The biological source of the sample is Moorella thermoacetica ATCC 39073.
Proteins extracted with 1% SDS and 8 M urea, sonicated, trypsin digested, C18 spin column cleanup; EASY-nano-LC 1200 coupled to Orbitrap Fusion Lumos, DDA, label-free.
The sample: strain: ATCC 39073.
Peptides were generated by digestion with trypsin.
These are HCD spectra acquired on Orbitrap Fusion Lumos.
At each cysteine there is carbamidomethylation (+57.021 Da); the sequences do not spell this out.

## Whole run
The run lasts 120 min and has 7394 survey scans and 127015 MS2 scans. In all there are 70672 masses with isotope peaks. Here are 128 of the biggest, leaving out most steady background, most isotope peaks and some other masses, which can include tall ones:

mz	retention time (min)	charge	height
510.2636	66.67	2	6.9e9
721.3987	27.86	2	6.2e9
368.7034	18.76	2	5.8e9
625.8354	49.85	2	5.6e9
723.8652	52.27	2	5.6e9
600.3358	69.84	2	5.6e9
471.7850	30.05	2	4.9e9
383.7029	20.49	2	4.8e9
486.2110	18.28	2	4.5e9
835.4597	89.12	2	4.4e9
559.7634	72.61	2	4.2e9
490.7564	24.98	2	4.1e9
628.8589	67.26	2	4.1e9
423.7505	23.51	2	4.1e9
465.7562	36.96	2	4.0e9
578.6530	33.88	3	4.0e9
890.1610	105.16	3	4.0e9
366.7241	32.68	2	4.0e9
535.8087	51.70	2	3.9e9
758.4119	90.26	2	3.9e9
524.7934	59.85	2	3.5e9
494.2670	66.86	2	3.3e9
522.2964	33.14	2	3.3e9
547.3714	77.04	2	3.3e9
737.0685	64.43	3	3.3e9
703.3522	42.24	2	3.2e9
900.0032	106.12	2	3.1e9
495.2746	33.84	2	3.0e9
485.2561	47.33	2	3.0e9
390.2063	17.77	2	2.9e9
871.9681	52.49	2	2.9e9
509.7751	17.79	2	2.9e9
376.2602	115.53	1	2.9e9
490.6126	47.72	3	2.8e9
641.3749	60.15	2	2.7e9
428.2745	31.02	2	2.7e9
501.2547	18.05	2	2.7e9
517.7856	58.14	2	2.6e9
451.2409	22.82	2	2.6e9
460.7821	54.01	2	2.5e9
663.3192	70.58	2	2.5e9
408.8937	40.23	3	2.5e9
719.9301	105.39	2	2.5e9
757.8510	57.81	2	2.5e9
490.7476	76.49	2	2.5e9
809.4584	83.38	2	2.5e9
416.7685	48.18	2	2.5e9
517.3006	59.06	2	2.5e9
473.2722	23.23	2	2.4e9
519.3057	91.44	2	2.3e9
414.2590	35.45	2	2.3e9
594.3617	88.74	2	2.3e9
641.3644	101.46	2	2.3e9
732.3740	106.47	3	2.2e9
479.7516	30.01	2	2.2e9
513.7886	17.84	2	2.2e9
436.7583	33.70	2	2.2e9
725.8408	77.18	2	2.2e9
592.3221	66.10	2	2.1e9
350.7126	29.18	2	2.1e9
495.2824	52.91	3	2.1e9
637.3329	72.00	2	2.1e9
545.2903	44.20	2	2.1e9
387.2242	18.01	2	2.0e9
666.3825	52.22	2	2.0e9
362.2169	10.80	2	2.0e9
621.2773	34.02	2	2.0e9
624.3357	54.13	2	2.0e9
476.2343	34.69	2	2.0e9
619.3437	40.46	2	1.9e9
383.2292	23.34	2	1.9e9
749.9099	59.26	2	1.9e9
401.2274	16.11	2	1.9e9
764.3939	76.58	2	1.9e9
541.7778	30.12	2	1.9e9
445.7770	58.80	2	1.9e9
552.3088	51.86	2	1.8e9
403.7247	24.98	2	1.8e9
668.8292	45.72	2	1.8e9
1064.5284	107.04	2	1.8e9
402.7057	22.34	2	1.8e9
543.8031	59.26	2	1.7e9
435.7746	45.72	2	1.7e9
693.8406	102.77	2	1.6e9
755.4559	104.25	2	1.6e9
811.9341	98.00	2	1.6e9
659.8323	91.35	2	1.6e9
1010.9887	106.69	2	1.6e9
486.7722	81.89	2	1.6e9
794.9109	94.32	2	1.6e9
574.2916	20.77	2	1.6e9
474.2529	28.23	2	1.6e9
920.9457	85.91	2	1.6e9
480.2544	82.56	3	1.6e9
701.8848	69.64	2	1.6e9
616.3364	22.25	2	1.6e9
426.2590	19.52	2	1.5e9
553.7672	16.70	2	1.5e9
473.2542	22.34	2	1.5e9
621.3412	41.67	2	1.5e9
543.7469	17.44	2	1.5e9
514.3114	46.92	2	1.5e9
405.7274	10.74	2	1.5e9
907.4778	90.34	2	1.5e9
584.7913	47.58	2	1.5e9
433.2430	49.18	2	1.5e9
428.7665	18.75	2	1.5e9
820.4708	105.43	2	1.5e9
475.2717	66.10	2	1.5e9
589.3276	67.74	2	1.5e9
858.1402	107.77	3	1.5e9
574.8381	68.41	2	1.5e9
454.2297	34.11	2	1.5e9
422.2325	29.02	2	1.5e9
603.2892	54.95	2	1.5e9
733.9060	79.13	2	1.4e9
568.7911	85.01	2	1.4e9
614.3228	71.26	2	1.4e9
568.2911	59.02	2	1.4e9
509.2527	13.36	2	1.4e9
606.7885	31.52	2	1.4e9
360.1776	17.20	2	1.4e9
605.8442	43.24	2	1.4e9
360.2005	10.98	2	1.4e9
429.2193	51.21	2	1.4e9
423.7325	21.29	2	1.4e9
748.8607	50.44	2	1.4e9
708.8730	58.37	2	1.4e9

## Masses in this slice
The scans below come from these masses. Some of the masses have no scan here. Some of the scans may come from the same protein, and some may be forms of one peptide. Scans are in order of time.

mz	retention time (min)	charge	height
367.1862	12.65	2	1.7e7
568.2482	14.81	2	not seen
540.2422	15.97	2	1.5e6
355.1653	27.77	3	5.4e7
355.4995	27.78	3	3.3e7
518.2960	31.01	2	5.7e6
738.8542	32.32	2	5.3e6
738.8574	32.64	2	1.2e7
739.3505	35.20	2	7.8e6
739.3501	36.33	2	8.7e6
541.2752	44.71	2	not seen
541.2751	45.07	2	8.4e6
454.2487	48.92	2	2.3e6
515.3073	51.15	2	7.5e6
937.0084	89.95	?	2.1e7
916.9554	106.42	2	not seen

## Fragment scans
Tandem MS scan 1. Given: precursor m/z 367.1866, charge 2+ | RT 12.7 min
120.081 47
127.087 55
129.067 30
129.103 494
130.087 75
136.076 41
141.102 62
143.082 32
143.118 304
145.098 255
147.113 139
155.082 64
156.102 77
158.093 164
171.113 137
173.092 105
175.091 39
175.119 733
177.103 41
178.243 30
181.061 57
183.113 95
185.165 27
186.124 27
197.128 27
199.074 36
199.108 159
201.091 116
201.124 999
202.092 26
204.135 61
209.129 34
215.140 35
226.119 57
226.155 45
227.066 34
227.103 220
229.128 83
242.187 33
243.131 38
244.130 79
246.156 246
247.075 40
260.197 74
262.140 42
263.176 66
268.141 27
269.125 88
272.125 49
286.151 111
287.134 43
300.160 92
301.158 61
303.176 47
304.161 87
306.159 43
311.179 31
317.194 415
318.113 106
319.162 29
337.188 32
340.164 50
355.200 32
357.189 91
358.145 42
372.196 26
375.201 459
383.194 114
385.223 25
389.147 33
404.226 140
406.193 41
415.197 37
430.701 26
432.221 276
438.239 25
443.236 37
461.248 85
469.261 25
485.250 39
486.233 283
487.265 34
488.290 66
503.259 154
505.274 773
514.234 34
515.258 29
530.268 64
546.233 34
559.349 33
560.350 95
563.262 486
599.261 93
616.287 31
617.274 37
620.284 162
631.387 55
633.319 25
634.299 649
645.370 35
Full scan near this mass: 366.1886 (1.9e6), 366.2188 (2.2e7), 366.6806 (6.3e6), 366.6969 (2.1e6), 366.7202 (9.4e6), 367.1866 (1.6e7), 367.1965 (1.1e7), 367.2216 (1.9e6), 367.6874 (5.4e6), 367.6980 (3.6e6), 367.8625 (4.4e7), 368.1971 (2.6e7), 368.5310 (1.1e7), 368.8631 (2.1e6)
Peptide candidates: {"LGEMGAR": "possible", "IGEMGAR": "possible"}
Leucine and isoleucine cannot be told apart here.
Source protein: UDP-N-acetylglucosamine 1-carboxyvinyltransferase (murAA_2, A0A1J5NQP1, Neomoorella thermoacetica)
Matched peaks for the first candidate:
143.118,a2
158.093,y1-17
171.113,b2
175.119,y1
229.128,y2-17
246.156,y2
286.151,y3-17
300.160,b3
303.176,y3
318.113,internal-GEM
389.147,internal-EMGA
546.233,y5-17
563.262,y5
620.284,y6

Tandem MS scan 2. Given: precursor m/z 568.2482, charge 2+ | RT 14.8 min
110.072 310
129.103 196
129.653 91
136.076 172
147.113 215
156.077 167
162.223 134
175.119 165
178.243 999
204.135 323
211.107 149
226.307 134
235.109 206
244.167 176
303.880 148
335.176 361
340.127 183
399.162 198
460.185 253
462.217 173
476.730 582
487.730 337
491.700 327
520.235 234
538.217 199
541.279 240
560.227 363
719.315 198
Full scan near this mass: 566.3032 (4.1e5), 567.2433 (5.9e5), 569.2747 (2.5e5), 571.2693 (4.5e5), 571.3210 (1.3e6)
Peptide candidates: none found

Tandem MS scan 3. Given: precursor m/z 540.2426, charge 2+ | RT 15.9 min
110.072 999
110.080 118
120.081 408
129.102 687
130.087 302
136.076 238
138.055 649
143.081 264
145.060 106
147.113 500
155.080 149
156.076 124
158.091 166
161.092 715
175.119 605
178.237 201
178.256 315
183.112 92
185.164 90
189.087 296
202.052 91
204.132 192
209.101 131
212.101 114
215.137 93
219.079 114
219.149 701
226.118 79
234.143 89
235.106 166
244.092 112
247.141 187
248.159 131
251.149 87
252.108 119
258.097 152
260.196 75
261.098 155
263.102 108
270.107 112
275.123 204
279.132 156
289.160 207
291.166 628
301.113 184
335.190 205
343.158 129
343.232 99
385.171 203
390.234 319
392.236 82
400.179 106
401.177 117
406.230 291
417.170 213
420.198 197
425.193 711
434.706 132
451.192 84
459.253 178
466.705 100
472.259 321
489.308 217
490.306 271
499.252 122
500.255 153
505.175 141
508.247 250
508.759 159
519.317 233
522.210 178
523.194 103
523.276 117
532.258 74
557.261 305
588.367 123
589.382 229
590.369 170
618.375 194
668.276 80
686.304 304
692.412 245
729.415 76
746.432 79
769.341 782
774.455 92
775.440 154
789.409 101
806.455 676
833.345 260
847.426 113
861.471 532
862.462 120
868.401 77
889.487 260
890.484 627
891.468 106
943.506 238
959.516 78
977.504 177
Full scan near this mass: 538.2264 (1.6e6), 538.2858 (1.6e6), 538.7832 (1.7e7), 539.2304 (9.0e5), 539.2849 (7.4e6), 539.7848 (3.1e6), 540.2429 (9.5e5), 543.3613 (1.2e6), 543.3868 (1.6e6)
Peptide candidates: {"FVM(ox)EHMGGR": "confident"}
Source protein: N-acetylmuramoyl-L-alanine amidase (Moth_0517, Q2RL42)
Matched peaks:
110.072,immonium H
120.081,immonium F
158.091,y1-17
175.119,y1
219.149,a2
247.141,b2
279.132,y5^2
289.160,y3
385.171,y7-64^2
417.170,y7^2
420.198,y4
434.706,y8-64^2
466.705,y8^2
557.261,y5
668.276,y6-18
686.304,y6
769.341,y7-64
833.345,y7
868.401,y8-64

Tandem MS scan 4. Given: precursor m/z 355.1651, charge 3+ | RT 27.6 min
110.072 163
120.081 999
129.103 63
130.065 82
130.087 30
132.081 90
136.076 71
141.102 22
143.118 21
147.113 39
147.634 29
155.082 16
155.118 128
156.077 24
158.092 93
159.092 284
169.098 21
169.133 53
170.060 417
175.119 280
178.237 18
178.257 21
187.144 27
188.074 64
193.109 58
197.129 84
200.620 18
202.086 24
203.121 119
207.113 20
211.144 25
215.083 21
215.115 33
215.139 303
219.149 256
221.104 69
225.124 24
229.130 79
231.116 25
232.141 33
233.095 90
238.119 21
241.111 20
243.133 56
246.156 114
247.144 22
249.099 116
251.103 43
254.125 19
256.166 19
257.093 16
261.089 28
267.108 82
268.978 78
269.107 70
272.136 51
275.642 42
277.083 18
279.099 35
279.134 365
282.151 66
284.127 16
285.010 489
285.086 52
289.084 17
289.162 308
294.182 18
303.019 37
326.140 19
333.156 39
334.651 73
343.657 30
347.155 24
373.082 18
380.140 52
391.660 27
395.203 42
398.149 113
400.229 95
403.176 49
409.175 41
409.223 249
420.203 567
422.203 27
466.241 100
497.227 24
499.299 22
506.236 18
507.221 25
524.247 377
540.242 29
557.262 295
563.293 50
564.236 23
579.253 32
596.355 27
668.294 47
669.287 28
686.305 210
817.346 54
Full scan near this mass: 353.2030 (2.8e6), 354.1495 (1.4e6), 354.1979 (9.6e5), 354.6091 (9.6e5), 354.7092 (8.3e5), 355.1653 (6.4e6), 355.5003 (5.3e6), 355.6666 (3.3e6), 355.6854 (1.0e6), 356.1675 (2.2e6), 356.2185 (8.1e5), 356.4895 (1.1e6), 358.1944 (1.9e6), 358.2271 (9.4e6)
Against scan 3, the neutral mass is about 16.00 Da lighter. Shared peaks include scan 3's b2, y1, y3, y4, y5, y5^2 and y6. Shifted by that mass, divided by the ion's charge: that scan's y7 to 817.346, y7^2 to 409.175.
Peptide candidates: {"FVMEHMGGR": "confident"}
Source protein: N-acetylmuramoyl-L-alanine amidase (Moth_0517, Q2RL42)
Matched peaks:
110.072,immonium H
120.081,immonium F
158.092,y1-17
175.119,y1
203.121,internal-VM-28
215.115,y2-17
219.149,a2
231.116,internal-VM
232.141,y2
233.095,internal-ME-28
241.111,internal-HM-28
247.144,b2
249.099,internal-EH-18
261.089,internal-ME
267.108,internal-EH
269.107,internal-HM
272.136,y3-17
279.134,y5^2
289.162,y3
334.651,y6-18^2
343.657,y6^2
380.140,internal-MEH-18
398.149,internal-MEH
403.176,y4-17
409.175,y7^2
420.203,y4
557.262,y5
668.294,y6-18
686.305,y6
817.346,y7

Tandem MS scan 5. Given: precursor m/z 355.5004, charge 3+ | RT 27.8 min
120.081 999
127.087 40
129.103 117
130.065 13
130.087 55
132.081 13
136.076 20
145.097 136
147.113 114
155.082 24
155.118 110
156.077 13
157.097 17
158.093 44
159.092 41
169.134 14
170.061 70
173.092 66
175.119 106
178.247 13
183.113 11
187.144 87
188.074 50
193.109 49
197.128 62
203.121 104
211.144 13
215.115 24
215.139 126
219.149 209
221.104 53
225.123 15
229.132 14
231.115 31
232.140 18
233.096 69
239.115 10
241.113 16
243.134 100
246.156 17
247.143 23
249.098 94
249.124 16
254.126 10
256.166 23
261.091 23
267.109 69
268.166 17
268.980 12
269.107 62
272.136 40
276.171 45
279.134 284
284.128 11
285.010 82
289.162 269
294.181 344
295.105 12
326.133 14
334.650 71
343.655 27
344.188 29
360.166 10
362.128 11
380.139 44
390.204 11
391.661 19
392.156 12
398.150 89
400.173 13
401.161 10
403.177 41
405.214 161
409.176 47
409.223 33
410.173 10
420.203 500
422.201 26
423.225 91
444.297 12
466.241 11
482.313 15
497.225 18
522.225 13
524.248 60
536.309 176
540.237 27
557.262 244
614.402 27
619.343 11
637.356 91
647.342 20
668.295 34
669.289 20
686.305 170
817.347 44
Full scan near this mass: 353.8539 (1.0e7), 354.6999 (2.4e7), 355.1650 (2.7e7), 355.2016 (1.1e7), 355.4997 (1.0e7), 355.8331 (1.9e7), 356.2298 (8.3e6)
Peptide candidates: {"FVMEHMGGR selected as M+1": "confident"}
Source protein: N-acetylmuramoyl-L-alanine amidase (Moth_0517, Q2RL42)
Matched peaks:
120.081,immonium F
158.093,y1-17
175.119,y1
203.121,internal-VM-28
215.115,y2-17
219.149,a2
229.132,b2-18
231.115,internal-VM
232.140,y2
233.096,internal-ME-28
239.115,internal-EH-28
241.113,internal-HM-28
247.143,b2
249.098,internal-EH-18
261.091,internal-ME
267.109,internal-EH
269.107,internal-HM
272.136,y3-17
279.134,y5^2
289.162,y3
334.650,y6-18^2
343.655,y6^2
380.139,internal-MEH-18
398.150,internal-MEH
400.173,y7-18^2
403.177,y4-17
409.176,y7^2
420.203,y4
540.237,y5-17
557.262,y5
668.295,y6-18
686.305,y6
817.347,y7

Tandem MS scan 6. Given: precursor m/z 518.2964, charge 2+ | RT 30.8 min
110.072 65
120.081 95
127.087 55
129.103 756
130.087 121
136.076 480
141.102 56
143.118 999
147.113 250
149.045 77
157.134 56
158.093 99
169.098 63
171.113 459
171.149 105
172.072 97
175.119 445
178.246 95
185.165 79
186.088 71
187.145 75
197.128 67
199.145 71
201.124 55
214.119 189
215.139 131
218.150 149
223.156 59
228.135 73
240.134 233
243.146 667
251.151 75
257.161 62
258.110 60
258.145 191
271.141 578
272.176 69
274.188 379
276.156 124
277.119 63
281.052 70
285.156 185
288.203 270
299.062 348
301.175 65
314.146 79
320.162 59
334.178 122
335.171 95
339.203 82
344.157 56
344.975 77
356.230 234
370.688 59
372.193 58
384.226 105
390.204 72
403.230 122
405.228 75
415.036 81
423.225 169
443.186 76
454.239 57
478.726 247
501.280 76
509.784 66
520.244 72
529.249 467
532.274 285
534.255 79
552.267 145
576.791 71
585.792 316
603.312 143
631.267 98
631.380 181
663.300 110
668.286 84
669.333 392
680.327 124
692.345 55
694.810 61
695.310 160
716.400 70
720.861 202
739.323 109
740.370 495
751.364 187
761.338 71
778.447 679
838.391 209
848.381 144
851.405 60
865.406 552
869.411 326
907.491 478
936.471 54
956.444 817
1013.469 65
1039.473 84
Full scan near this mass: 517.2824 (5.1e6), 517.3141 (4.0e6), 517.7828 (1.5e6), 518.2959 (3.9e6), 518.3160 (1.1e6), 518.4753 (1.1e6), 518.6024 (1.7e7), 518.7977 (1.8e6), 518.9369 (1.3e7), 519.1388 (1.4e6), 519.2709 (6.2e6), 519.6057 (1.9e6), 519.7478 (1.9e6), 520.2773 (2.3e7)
Peptide candidates: {"KEFITEIR": "probable"}
Source protein: DUF1700 domain-containing protein (Moth_2349, Q2RG04)
Matched peaks:
120.081,immonium F
158.093,y1-17
175.119,y1
240.134,b2-18
258.145,b2
288.203,y2
301.175,b5-18^2
509.784,prec-17^2
631.380,y5
778.447,y6
907.491,y7

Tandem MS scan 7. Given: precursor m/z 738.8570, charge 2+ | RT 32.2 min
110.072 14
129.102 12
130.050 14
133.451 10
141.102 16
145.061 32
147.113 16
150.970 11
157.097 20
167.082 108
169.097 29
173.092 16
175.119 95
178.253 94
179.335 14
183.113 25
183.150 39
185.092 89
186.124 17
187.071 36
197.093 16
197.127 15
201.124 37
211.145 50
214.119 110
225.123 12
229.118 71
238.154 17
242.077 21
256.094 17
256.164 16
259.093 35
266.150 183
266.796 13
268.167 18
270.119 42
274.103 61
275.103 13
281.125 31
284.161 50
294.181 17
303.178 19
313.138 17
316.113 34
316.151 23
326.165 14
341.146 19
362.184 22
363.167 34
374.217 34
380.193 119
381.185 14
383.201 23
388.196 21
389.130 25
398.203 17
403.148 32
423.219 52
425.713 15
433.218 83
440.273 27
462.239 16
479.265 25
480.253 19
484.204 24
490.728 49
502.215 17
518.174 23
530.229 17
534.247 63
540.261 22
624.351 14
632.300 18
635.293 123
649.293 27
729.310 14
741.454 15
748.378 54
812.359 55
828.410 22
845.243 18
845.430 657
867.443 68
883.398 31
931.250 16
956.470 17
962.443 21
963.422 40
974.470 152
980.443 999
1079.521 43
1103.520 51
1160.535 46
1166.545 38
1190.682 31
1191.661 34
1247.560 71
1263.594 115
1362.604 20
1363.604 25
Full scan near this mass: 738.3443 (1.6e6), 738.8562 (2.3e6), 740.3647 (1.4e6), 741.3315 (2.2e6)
Peptide candidates: {"VNPSVPAYTDSNGR": "confident"}
Source protein: N-acetylmuramoyl-L-alanine amidase (Moth_0517, Q2RL42)
Matched peaks:
175.119,y1
186.124,a2
197.093,b2-17
214.119,b2
266.150,internal-PSV-18
268.167,internal-VPA
284.161,internal-PSV
380.193,b4-18
398.203,b4
433.218,y4
479.265,b5-18
480.253,b5-17
490.728,y9^2
530.229,y5-18
540.261,y10^2
632.300,y12^2
649.293,y6
812.359,y7
828.410,b8
883.398,y8
962.443,y9-18
963.422,y9-17
980.443,y9
1079.521,y10
1166.545,y11
1263.594,y12
Apparently also in the isolation window: LDSGEEPLTCAQR, charge 2, m/z 738.35; its peaks: b2 229.118, y2 303.178, b3 316.151, y3 374.217, b5 502.215, y4 534.247, y5 635.293, y6 748.378, y7 845.430, y8 974.470, y9 1103.520, y10 1160.535, y12 1362.604

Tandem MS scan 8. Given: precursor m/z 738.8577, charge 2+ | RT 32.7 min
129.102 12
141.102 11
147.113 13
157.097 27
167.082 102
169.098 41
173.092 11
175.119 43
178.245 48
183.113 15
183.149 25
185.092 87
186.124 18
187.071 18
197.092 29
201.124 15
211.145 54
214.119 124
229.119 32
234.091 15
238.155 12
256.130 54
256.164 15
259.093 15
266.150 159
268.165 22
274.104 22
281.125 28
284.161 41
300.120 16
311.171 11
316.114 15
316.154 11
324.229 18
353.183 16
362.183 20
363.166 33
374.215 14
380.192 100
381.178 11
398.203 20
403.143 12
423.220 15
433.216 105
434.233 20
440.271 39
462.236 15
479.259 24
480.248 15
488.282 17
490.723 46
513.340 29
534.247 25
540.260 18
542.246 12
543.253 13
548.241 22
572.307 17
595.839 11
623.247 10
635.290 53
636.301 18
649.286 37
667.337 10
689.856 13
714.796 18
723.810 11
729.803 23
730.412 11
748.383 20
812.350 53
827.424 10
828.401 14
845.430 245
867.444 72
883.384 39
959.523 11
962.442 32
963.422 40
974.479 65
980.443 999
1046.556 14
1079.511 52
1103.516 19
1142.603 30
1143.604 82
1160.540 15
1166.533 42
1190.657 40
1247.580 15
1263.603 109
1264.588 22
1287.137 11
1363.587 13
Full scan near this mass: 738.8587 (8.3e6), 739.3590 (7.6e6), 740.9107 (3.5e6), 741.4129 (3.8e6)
Same precursor as scan 7 and at about the same time. Shared peaks include that scan's y7, y8, y9, y9^2, y10, y10^2, y11 and y12.
Peptide candidates: {"VNPSVPAYTDSNGR": "confident"}
Source protein: N-acetylmuramoyl-L-alanine amidase (Moth_0517, Q2RL42)
Matched peaks:
141.102,internal-PA-28
157.097,internal-PS-28
167.082,internal-PS-18
169.098,internal-PA
175.119,y1
185.092,internal-PS
186.124,a2
197.092,b2-17
214.119,b2
266.150,internal-PSV-18
268.165,internal-VPA
284.161,internal-PSV
311.171,b3
380.192,b4-18
381.178,b4-17
398.203,b4
433.216,y4
479.259,b5-18
480.248,b5-17
490.723,y9^2
540.260,y10^2
548.241,y5
649.286,y6
812.350,y7
883.384,y8
962.442,y9-18
963.422,y9-17
980.443,y9
1079.511,y10
1166.533,y11
1263.603,y12
Apparently also in the isolation window: LDSGEEPLTCAQR, charge 2, m/z 738.35; its peaks: b2 229.119, y3 374.215, y4 534.247, y5 635.290, y7 845.430, y9 1103.516, y10 1160.540

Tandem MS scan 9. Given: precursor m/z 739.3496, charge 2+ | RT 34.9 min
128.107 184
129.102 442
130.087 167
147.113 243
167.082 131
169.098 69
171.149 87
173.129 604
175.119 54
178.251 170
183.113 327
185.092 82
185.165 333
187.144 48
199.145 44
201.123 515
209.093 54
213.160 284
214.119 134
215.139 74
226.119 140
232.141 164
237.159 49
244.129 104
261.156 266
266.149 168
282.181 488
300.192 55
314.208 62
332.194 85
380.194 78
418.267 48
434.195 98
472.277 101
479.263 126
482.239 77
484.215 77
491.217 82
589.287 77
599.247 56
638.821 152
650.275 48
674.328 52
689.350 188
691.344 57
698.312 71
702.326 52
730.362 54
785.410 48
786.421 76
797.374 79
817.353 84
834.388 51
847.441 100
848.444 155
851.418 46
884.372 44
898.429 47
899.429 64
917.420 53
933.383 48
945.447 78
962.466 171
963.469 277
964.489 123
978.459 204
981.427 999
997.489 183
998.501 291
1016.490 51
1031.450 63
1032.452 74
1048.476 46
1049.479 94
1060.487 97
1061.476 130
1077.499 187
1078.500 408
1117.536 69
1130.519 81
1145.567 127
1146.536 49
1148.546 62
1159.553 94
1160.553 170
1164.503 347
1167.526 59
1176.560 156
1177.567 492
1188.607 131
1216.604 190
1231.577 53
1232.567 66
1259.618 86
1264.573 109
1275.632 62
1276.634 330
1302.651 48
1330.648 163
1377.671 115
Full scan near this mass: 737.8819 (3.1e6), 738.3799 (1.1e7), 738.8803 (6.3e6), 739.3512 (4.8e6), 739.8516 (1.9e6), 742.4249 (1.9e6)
Against scan 8, the neutral mass is about 0.98 Da heavier. Shared peaks include that scan's b2 and y1. Shifted by that mass, divided by the ion's charge: scan 8's y4 to 434.195, y6 to 650.275, y8 to 884.372, y9 to 981.427, y9^2 to 491.217.
Peptide candidates: {"VNPSVPAYTDSN(deam)GR": "probable"}
Source protein: N-acetylmuramoyl-L-alanine amidase (Moth_0517, Q2RL42)
Matched peaks:
175.119,y1
214.119,b2
232.141,y2
380.194,b4-18
434.195,y4
479.263,b5-18
491.217,y9^2
650.275,y6
884.372,y8
981.427,y9
1167.526,y11
1264.573,y12

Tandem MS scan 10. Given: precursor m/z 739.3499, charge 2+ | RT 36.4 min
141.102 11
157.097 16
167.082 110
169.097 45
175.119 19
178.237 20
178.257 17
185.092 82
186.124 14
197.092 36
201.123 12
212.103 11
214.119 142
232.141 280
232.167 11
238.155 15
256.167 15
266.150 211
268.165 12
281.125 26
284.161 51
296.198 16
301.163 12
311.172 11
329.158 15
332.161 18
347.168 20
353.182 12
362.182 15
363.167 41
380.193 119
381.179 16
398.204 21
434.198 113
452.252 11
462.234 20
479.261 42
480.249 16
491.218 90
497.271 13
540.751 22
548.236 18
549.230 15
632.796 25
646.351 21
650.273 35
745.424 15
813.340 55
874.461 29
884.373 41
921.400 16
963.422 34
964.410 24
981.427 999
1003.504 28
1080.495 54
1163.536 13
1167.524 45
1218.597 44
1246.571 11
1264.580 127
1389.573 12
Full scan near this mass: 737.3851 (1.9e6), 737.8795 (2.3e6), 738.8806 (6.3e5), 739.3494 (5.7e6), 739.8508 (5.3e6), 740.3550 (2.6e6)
Same precursor as scan 9. The peaks in common include that scan's y2, y4, y6, y8, y9, y9^2, y11 and y12.
Peptide candidates: {"VNPSVPAYTDSN(deam)GR": "confident"}
Source protein: N-acetylmuramoyl-L-alanine amidase (Moth_0517, Q2RL42)
Matched peaks:
141.102,internal-PA-28
157.097,internal-PS-28
167.082,internal-PS-18
169.097,internal-PA
175.119,y1
185.092,internal-PS
186.124,a2
197.092,b2-17
212.103,internal-NP
214.119,b2
232.141,y2
266.150,internal-PSV-18
268.165,internal-VPA
284.161,internal-PSV
311.172,b3
329.158,y3-18
332.161,internal-PAY
347.168,y3
380.193,b4-18
381.179,b4-17
398.204,b4
434.198,y4
452.252,internal-PSVPA
479.261,b5-18
480.249,b5-17
491.218,y9^2
497.271,b5
540.751,y10^2
548.236,internal-PAYTD
549.230,y5
632.796,y12^2
650.273,y6
813.340,y7
884.373,y8
963.422,y9-18
981.427,y9
1080.495,y10
1167.524,y11
1264.580,y12

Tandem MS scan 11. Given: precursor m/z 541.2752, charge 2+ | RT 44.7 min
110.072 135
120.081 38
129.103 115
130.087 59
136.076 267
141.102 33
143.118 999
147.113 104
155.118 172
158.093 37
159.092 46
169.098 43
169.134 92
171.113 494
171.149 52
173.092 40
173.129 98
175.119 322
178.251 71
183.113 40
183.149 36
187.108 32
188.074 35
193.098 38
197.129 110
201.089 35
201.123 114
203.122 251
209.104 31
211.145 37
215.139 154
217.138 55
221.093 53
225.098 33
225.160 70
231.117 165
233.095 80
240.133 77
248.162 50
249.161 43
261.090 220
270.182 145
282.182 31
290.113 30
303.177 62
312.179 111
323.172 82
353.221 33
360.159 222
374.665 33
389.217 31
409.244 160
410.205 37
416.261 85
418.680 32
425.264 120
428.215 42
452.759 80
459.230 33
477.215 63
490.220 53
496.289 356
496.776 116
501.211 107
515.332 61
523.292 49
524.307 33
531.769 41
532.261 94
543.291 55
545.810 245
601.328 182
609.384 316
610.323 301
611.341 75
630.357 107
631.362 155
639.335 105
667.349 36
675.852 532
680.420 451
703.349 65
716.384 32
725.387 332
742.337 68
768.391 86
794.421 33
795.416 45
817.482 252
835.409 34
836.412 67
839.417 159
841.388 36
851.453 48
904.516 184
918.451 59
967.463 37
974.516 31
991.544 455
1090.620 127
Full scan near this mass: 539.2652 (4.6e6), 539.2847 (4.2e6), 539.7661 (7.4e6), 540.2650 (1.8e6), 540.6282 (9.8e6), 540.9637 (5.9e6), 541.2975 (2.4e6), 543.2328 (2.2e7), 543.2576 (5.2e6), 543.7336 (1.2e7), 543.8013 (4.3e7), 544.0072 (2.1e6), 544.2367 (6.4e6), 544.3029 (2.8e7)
Peptide candidates: {"EIAEDYLTK": "probable"}
Source protein: DUF1700 domain-containing protein (Moth_2349, Q2RG04)
Matched peaks:
129.103,y1-18
130.087,y1-17
136.076,immonium Y
147.113,y1
215.139,a2
248.162,y2
524.307,y4
639.335,y5
839.417,y7
Apparently also in the isolation window: AVVMEVSSHALALHR, charge 3, m/z 540.63; its peaks: b2 171.113, y1 175.119, b3 270.182, y2 312.179, y3 425.264, y5 609.384, y6 680.420, y7 817.482, y8 904.516, y9 991.544, y10 1090.620

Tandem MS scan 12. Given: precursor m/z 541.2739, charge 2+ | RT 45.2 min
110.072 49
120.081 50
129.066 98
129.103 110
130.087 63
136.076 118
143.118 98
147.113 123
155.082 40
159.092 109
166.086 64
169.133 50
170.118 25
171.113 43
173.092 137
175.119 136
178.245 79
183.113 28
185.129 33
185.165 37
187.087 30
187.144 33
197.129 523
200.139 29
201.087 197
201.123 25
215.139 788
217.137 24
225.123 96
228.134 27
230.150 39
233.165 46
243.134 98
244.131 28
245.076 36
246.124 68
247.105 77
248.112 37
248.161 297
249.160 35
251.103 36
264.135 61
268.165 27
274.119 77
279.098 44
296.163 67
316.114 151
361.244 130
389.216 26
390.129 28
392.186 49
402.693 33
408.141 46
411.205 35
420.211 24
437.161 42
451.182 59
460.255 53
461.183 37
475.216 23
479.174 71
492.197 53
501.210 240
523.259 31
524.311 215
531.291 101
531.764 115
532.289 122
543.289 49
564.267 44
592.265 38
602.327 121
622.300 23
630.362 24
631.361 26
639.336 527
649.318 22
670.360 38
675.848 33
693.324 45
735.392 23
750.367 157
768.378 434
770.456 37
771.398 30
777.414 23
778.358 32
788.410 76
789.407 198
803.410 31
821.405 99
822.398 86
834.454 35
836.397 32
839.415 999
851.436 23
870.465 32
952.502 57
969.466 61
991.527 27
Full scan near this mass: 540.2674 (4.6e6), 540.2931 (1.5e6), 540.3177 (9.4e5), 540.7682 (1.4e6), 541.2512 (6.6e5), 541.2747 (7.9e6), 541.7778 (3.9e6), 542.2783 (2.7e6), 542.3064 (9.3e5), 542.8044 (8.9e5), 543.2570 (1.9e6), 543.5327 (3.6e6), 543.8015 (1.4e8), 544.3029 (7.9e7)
Same precursor as scan 11 and at about the same time. Shared peaks include that scan's y1, y2, y4, y5 and y7.
Peptide candidates: {"EIAEDYLTK": "confident"}
Source protein: DUF1700 domain-containing protein (Moth_2349, Q2RG04)
Matched peaks:
129.103,y1-18
130.087,y1-17
136.076,immonium Y
147.113,y1
173.092,internal-AE-28
185.129,internal-IA
201.087,internal-AE
215.139,a2
225.123,b2-18
230.150,y2-18
243.134,b2
245.076,internal-ED
248.161,y2
251.103,internal-DY-28
279.098,internal-DY
296.163,b3-18
316.114,internal-AED
361.244,y3
390.129,internal-EDY-18
408.141,internal-EDY
411.205,y7-18^2
420.211,y7^2
479.174,internal-AEDY
524.311,y4
639.336,y5
750.367,y6-18
768.378,y6
821.405,y7-18
839.415,y7
952.502,y8
Apparently also in the isolation window: QYWAAAVDR, charge 2, m/z 540.27; its peaks: y1 175.119, y3 389.216, y4 460.255, y5 531.291, y6 602.327, y7 788.410

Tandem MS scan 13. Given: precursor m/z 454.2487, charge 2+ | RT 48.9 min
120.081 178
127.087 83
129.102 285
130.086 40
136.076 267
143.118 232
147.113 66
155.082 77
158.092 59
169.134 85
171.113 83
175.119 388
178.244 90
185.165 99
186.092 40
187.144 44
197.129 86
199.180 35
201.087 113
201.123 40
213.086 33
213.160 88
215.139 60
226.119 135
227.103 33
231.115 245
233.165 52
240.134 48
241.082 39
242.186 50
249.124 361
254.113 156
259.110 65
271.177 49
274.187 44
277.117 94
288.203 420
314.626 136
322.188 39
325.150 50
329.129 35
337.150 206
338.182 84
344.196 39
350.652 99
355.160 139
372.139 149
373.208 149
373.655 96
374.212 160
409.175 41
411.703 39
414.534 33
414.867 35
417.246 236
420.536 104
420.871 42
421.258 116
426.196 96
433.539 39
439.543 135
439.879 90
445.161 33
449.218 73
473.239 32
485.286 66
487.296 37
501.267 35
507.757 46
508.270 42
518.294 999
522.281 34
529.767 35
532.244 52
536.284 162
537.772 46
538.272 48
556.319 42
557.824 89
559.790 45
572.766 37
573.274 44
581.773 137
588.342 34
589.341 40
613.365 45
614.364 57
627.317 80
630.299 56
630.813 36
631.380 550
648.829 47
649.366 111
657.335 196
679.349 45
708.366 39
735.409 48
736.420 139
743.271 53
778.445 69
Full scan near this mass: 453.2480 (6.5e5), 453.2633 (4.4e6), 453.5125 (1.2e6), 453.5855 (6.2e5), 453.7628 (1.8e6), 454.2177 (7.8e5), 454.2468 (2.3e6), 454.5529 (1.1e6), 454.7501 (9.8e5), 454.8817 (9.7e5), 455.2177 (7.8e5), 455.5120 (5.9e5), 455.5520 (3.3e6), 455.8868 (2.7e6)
Compared with scan 6, the neutral mass is about 128.10 Da lighter. The peaks in common include scan 6's y1, y2, y5 and y6.
Peptide candidates: {"EFITEIR": "probable", "EFLTEIR": "unlikely"}
Leucine and isoleucine cannot be told apart here.
Source protein: DUF1700 domain-containing protein (Moth_2349, Q2RG04)
Matched peaks for the first candidate:
120.081,immonium F
158.092,y1-17
175.119,y1
249.124,a2
259.110,b2-18
271.177,y2-17
277.117,b2
288.203,y2
417.246,y3
473.239,b4-18
501.267,y4-17
518.294,y4
613.365,y5-18
631.380,y5
778.445,y6

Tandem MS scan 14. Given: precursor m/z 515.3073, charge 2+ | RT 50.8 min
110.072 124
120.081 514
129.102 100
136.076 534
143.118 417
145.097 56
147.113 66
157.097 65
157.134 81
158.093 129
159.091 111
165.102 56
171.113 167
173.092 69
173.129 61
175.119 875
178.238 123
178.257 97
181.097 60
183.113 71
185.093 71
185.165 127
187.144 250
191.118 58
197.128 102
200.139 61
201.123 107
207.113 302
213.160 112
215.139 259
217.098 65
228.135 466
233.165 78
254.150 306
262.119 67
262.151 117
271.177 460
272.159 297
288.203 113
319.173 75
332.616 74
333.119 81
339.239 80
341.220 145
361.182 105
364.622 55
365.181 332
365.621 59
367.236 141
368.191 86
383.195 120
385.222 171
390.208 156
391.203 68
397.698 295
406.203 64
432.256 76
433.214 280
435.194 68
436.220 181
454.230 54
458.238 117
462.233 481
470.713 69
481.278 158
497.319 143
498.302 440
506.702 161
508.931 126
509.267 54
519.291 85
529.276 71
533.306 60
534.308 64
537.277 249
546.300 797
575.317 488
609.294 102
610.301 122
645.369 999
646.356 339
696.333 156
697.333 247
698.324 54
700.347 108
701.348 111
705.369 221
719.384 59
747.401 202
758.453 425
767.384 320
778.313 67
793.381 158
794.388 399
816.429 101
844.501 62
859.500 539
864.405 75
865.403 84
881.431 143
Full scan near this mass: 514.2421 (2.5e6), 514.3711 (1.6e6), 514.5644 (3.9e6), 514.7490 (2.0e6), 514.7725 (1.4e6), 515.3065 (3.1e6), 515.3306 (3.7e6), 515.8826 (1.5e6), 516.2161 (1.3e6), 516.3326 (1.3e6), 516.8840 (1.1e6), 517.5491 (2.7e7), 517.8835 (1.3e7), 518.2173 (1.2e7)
Peptide candidates: {"GITLVLNGSR": "confident"}
Source protein: N-acetylmuramoyl-L-alanine amidase (Moth_0517, Q2RL42)
Matched peaks:
143.118,a2
158.093,y1-17
171.113,b2
175.119,y1
254.150,b3-18
262.151,y2
272.159,b3
319.173,y3
367.236,b4-18
433.214,y4
529.276,y5-17
546.300,y5
645.369,y6
758.453,y7
859.500,y8

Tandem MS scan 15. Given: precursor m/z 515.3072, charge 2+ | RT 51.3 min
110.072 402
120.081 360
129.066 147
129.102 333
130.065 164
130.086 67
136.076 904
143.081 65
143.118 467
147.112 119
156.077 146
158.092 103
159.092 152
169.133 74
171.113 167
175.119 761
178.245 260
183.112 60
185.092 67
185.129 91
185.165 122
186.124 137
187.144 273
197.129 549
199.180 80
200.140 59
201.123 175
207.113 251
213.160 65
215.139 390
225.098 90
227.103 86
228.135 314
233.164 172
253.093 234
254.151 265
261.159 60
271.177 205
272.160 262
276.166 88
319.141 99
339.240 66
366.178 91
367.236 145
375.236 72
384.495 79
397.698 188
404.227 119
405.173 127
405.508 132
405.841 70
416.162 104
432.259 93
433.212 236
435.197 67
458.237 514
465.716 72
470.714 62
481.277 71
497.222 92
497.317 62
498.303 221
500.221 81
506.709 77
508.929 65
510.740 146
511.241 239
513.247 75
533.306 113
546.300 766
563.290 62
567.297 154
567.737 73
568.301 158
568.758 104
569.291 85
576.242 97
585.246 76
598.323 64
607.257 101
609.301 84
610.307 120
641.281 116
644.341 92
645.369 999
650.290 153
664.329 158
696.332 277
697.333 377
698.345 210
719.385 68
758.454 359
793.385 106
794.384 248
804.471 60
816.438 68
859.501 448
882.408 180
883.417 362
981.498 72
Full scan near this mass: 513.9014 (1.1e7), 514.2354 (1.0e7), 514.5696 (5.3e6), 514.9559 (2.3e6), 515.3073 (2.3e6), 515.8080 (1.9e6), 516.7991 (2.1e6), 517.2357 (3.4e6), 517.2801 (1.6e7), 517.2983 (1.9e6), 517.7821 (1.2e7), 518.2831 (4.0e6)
Same precursor as scan 14 and at about the same time. Recurring here: that scan's b2, b3, y1, y4, y5, y6, y7 and y8.
Peptide candidates: {"GITLVLNGSR": "confident"}
Source protein: N-acetylmuramoyl-L-alanine amidase (Moth_0517, Q2RL42)
Matched peaks:
143.118,a2
158.092,y1-17
171.113,b2
175.119,y1
254.151,b3-18
272.160,b3
367.236,b4-18
433.212,y4
546.300,y5
645.369,y6
758.454,y7
859.501,y8

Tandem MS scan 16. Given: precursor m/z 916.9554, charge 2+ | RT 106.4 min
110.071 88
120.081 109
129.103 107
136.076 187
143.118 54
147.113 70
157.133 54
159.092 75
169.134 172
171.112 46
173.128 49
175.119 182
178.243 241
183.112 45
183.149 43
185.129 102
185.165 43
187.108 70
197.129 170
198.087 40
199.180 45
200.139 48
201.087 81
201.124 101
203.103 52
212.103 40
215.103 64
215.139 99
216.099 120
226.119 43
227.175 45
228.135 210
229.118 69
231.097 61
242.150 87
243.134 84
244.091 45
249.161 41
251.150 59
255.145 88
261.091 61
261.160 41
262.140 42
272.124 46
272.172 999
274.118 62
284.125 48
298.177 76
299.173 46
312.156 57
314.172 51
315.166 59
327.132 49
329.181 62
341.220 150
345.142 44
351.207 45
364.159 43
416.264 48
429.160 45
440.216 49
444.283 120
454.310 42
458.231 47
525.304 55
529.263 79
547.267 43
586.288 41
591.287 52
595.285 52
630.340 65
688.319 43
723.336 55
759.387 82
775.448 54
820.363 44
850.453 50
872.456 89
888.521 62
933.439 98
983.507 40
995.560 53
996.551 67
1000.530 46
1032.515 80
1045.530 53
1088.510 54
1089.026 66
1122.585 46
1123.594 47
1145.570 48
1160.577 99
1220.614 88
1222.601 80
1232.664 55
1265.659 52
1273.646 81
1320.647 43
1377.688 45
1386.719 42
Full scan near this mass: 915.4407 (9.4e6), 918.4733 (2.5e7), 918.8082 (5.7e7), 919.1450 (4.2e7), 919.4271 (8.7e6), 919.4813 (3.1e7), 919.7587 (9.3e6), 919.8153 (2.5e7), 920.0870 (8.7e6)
Peptide candidates: {"TEESLLQVINDFGDPR": "confident"}
Source protein: DUF1700 domain-containing protein (Moth_2349, Q2RG04)
Matched peaks:
120.081,immonium F
175.119,y1
203.103,a2
231.097,b2
255.145,y2-17
272.172,y2
341.220,internal-LQV
429.160,b4-18
591.287,y5
820.363,y7
933.439,y8
995.560,b9-18
1032.515,y9
1160.577,y10
1273.646,y11
1386.719,y12

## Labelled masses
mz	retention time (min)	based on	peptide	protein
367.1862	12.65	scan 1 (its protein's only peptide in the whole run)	LGEMGAR (I or L uncertain)	UDP-N-acetylglucosamine 1-carboxyvinyltransferase (A0A1J5NQP1) (rests on one peptide)
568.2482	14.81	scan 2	unlabelled	-
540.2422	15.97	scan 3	FVM(ox)EHMGGR	N-acetylmuramoyl-L-alanine amidase (Q2RL42)
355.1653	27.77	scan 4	FVMEHMGGR	N-acetylmuramoyl-L-alanine amidase (Q2RL42)
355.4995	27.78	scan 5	FVMEHMGGR selected as M+1	N-acetylmuramoyl-L-alanine amidase (Q2RL42)
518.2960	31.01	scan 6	KEFITEIR	DUF1700 domain-containing protein (Q2RG04)
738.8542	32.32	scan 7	VNPSVPAYTDSNGR	N-acetylmuramoyl-L-alanine amidase (Q2RL42)
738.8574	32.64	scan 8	VNPSVPAYTDSNGR	N-acetylmuramoyl-L-alanine amidase (Q2RL42)
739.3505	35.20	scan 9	VNPSVPAYTDSN(deam)GR	N-acetylmuramoyl-L-alanine amidase (Q2RL42)
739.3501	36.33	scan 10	VNPSVPAYTDSN(deam)GR	N-acetylmuramoyl-L-alanine amidase (Q2RL42)
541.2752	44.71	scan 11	EIAEDYLTK	DUF1700 domain-containing protein (Q2RG04)
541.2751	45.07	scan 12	EIAEDYLTK	DUF1700 domain-containing protein (Q2RG04)
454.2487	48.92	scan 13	EFITEIR	DUF1700 domain-containing protein (Q2RG04)
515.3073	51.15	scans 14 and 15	GITLVLNGSR	N-acetylmuramoyl-L-alanine amidase (Q2RL42)
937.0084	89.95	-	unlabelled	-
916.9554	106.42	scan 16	TEESLLQVINDFGDPR	DUF1700 domain-containing protein (Q2RG04)

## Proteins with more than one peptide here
- Scans 3, 4, 5, 7, 8, 9, 10, 14 and 15: 3 peptides of N-acetylmuramoyl-L-alanine amidase (Moth_0517, Q2RL42). These scans cover residues 37-60 and 67-75 of its 657 residues.
- Scans 6, 11, 12, 13 and 16: 4 peptides of DUF1700 domain-containing protein (Moth_2349, Q2RG04). These scans cover residues 29-36 and 50-74 of its 160 residues.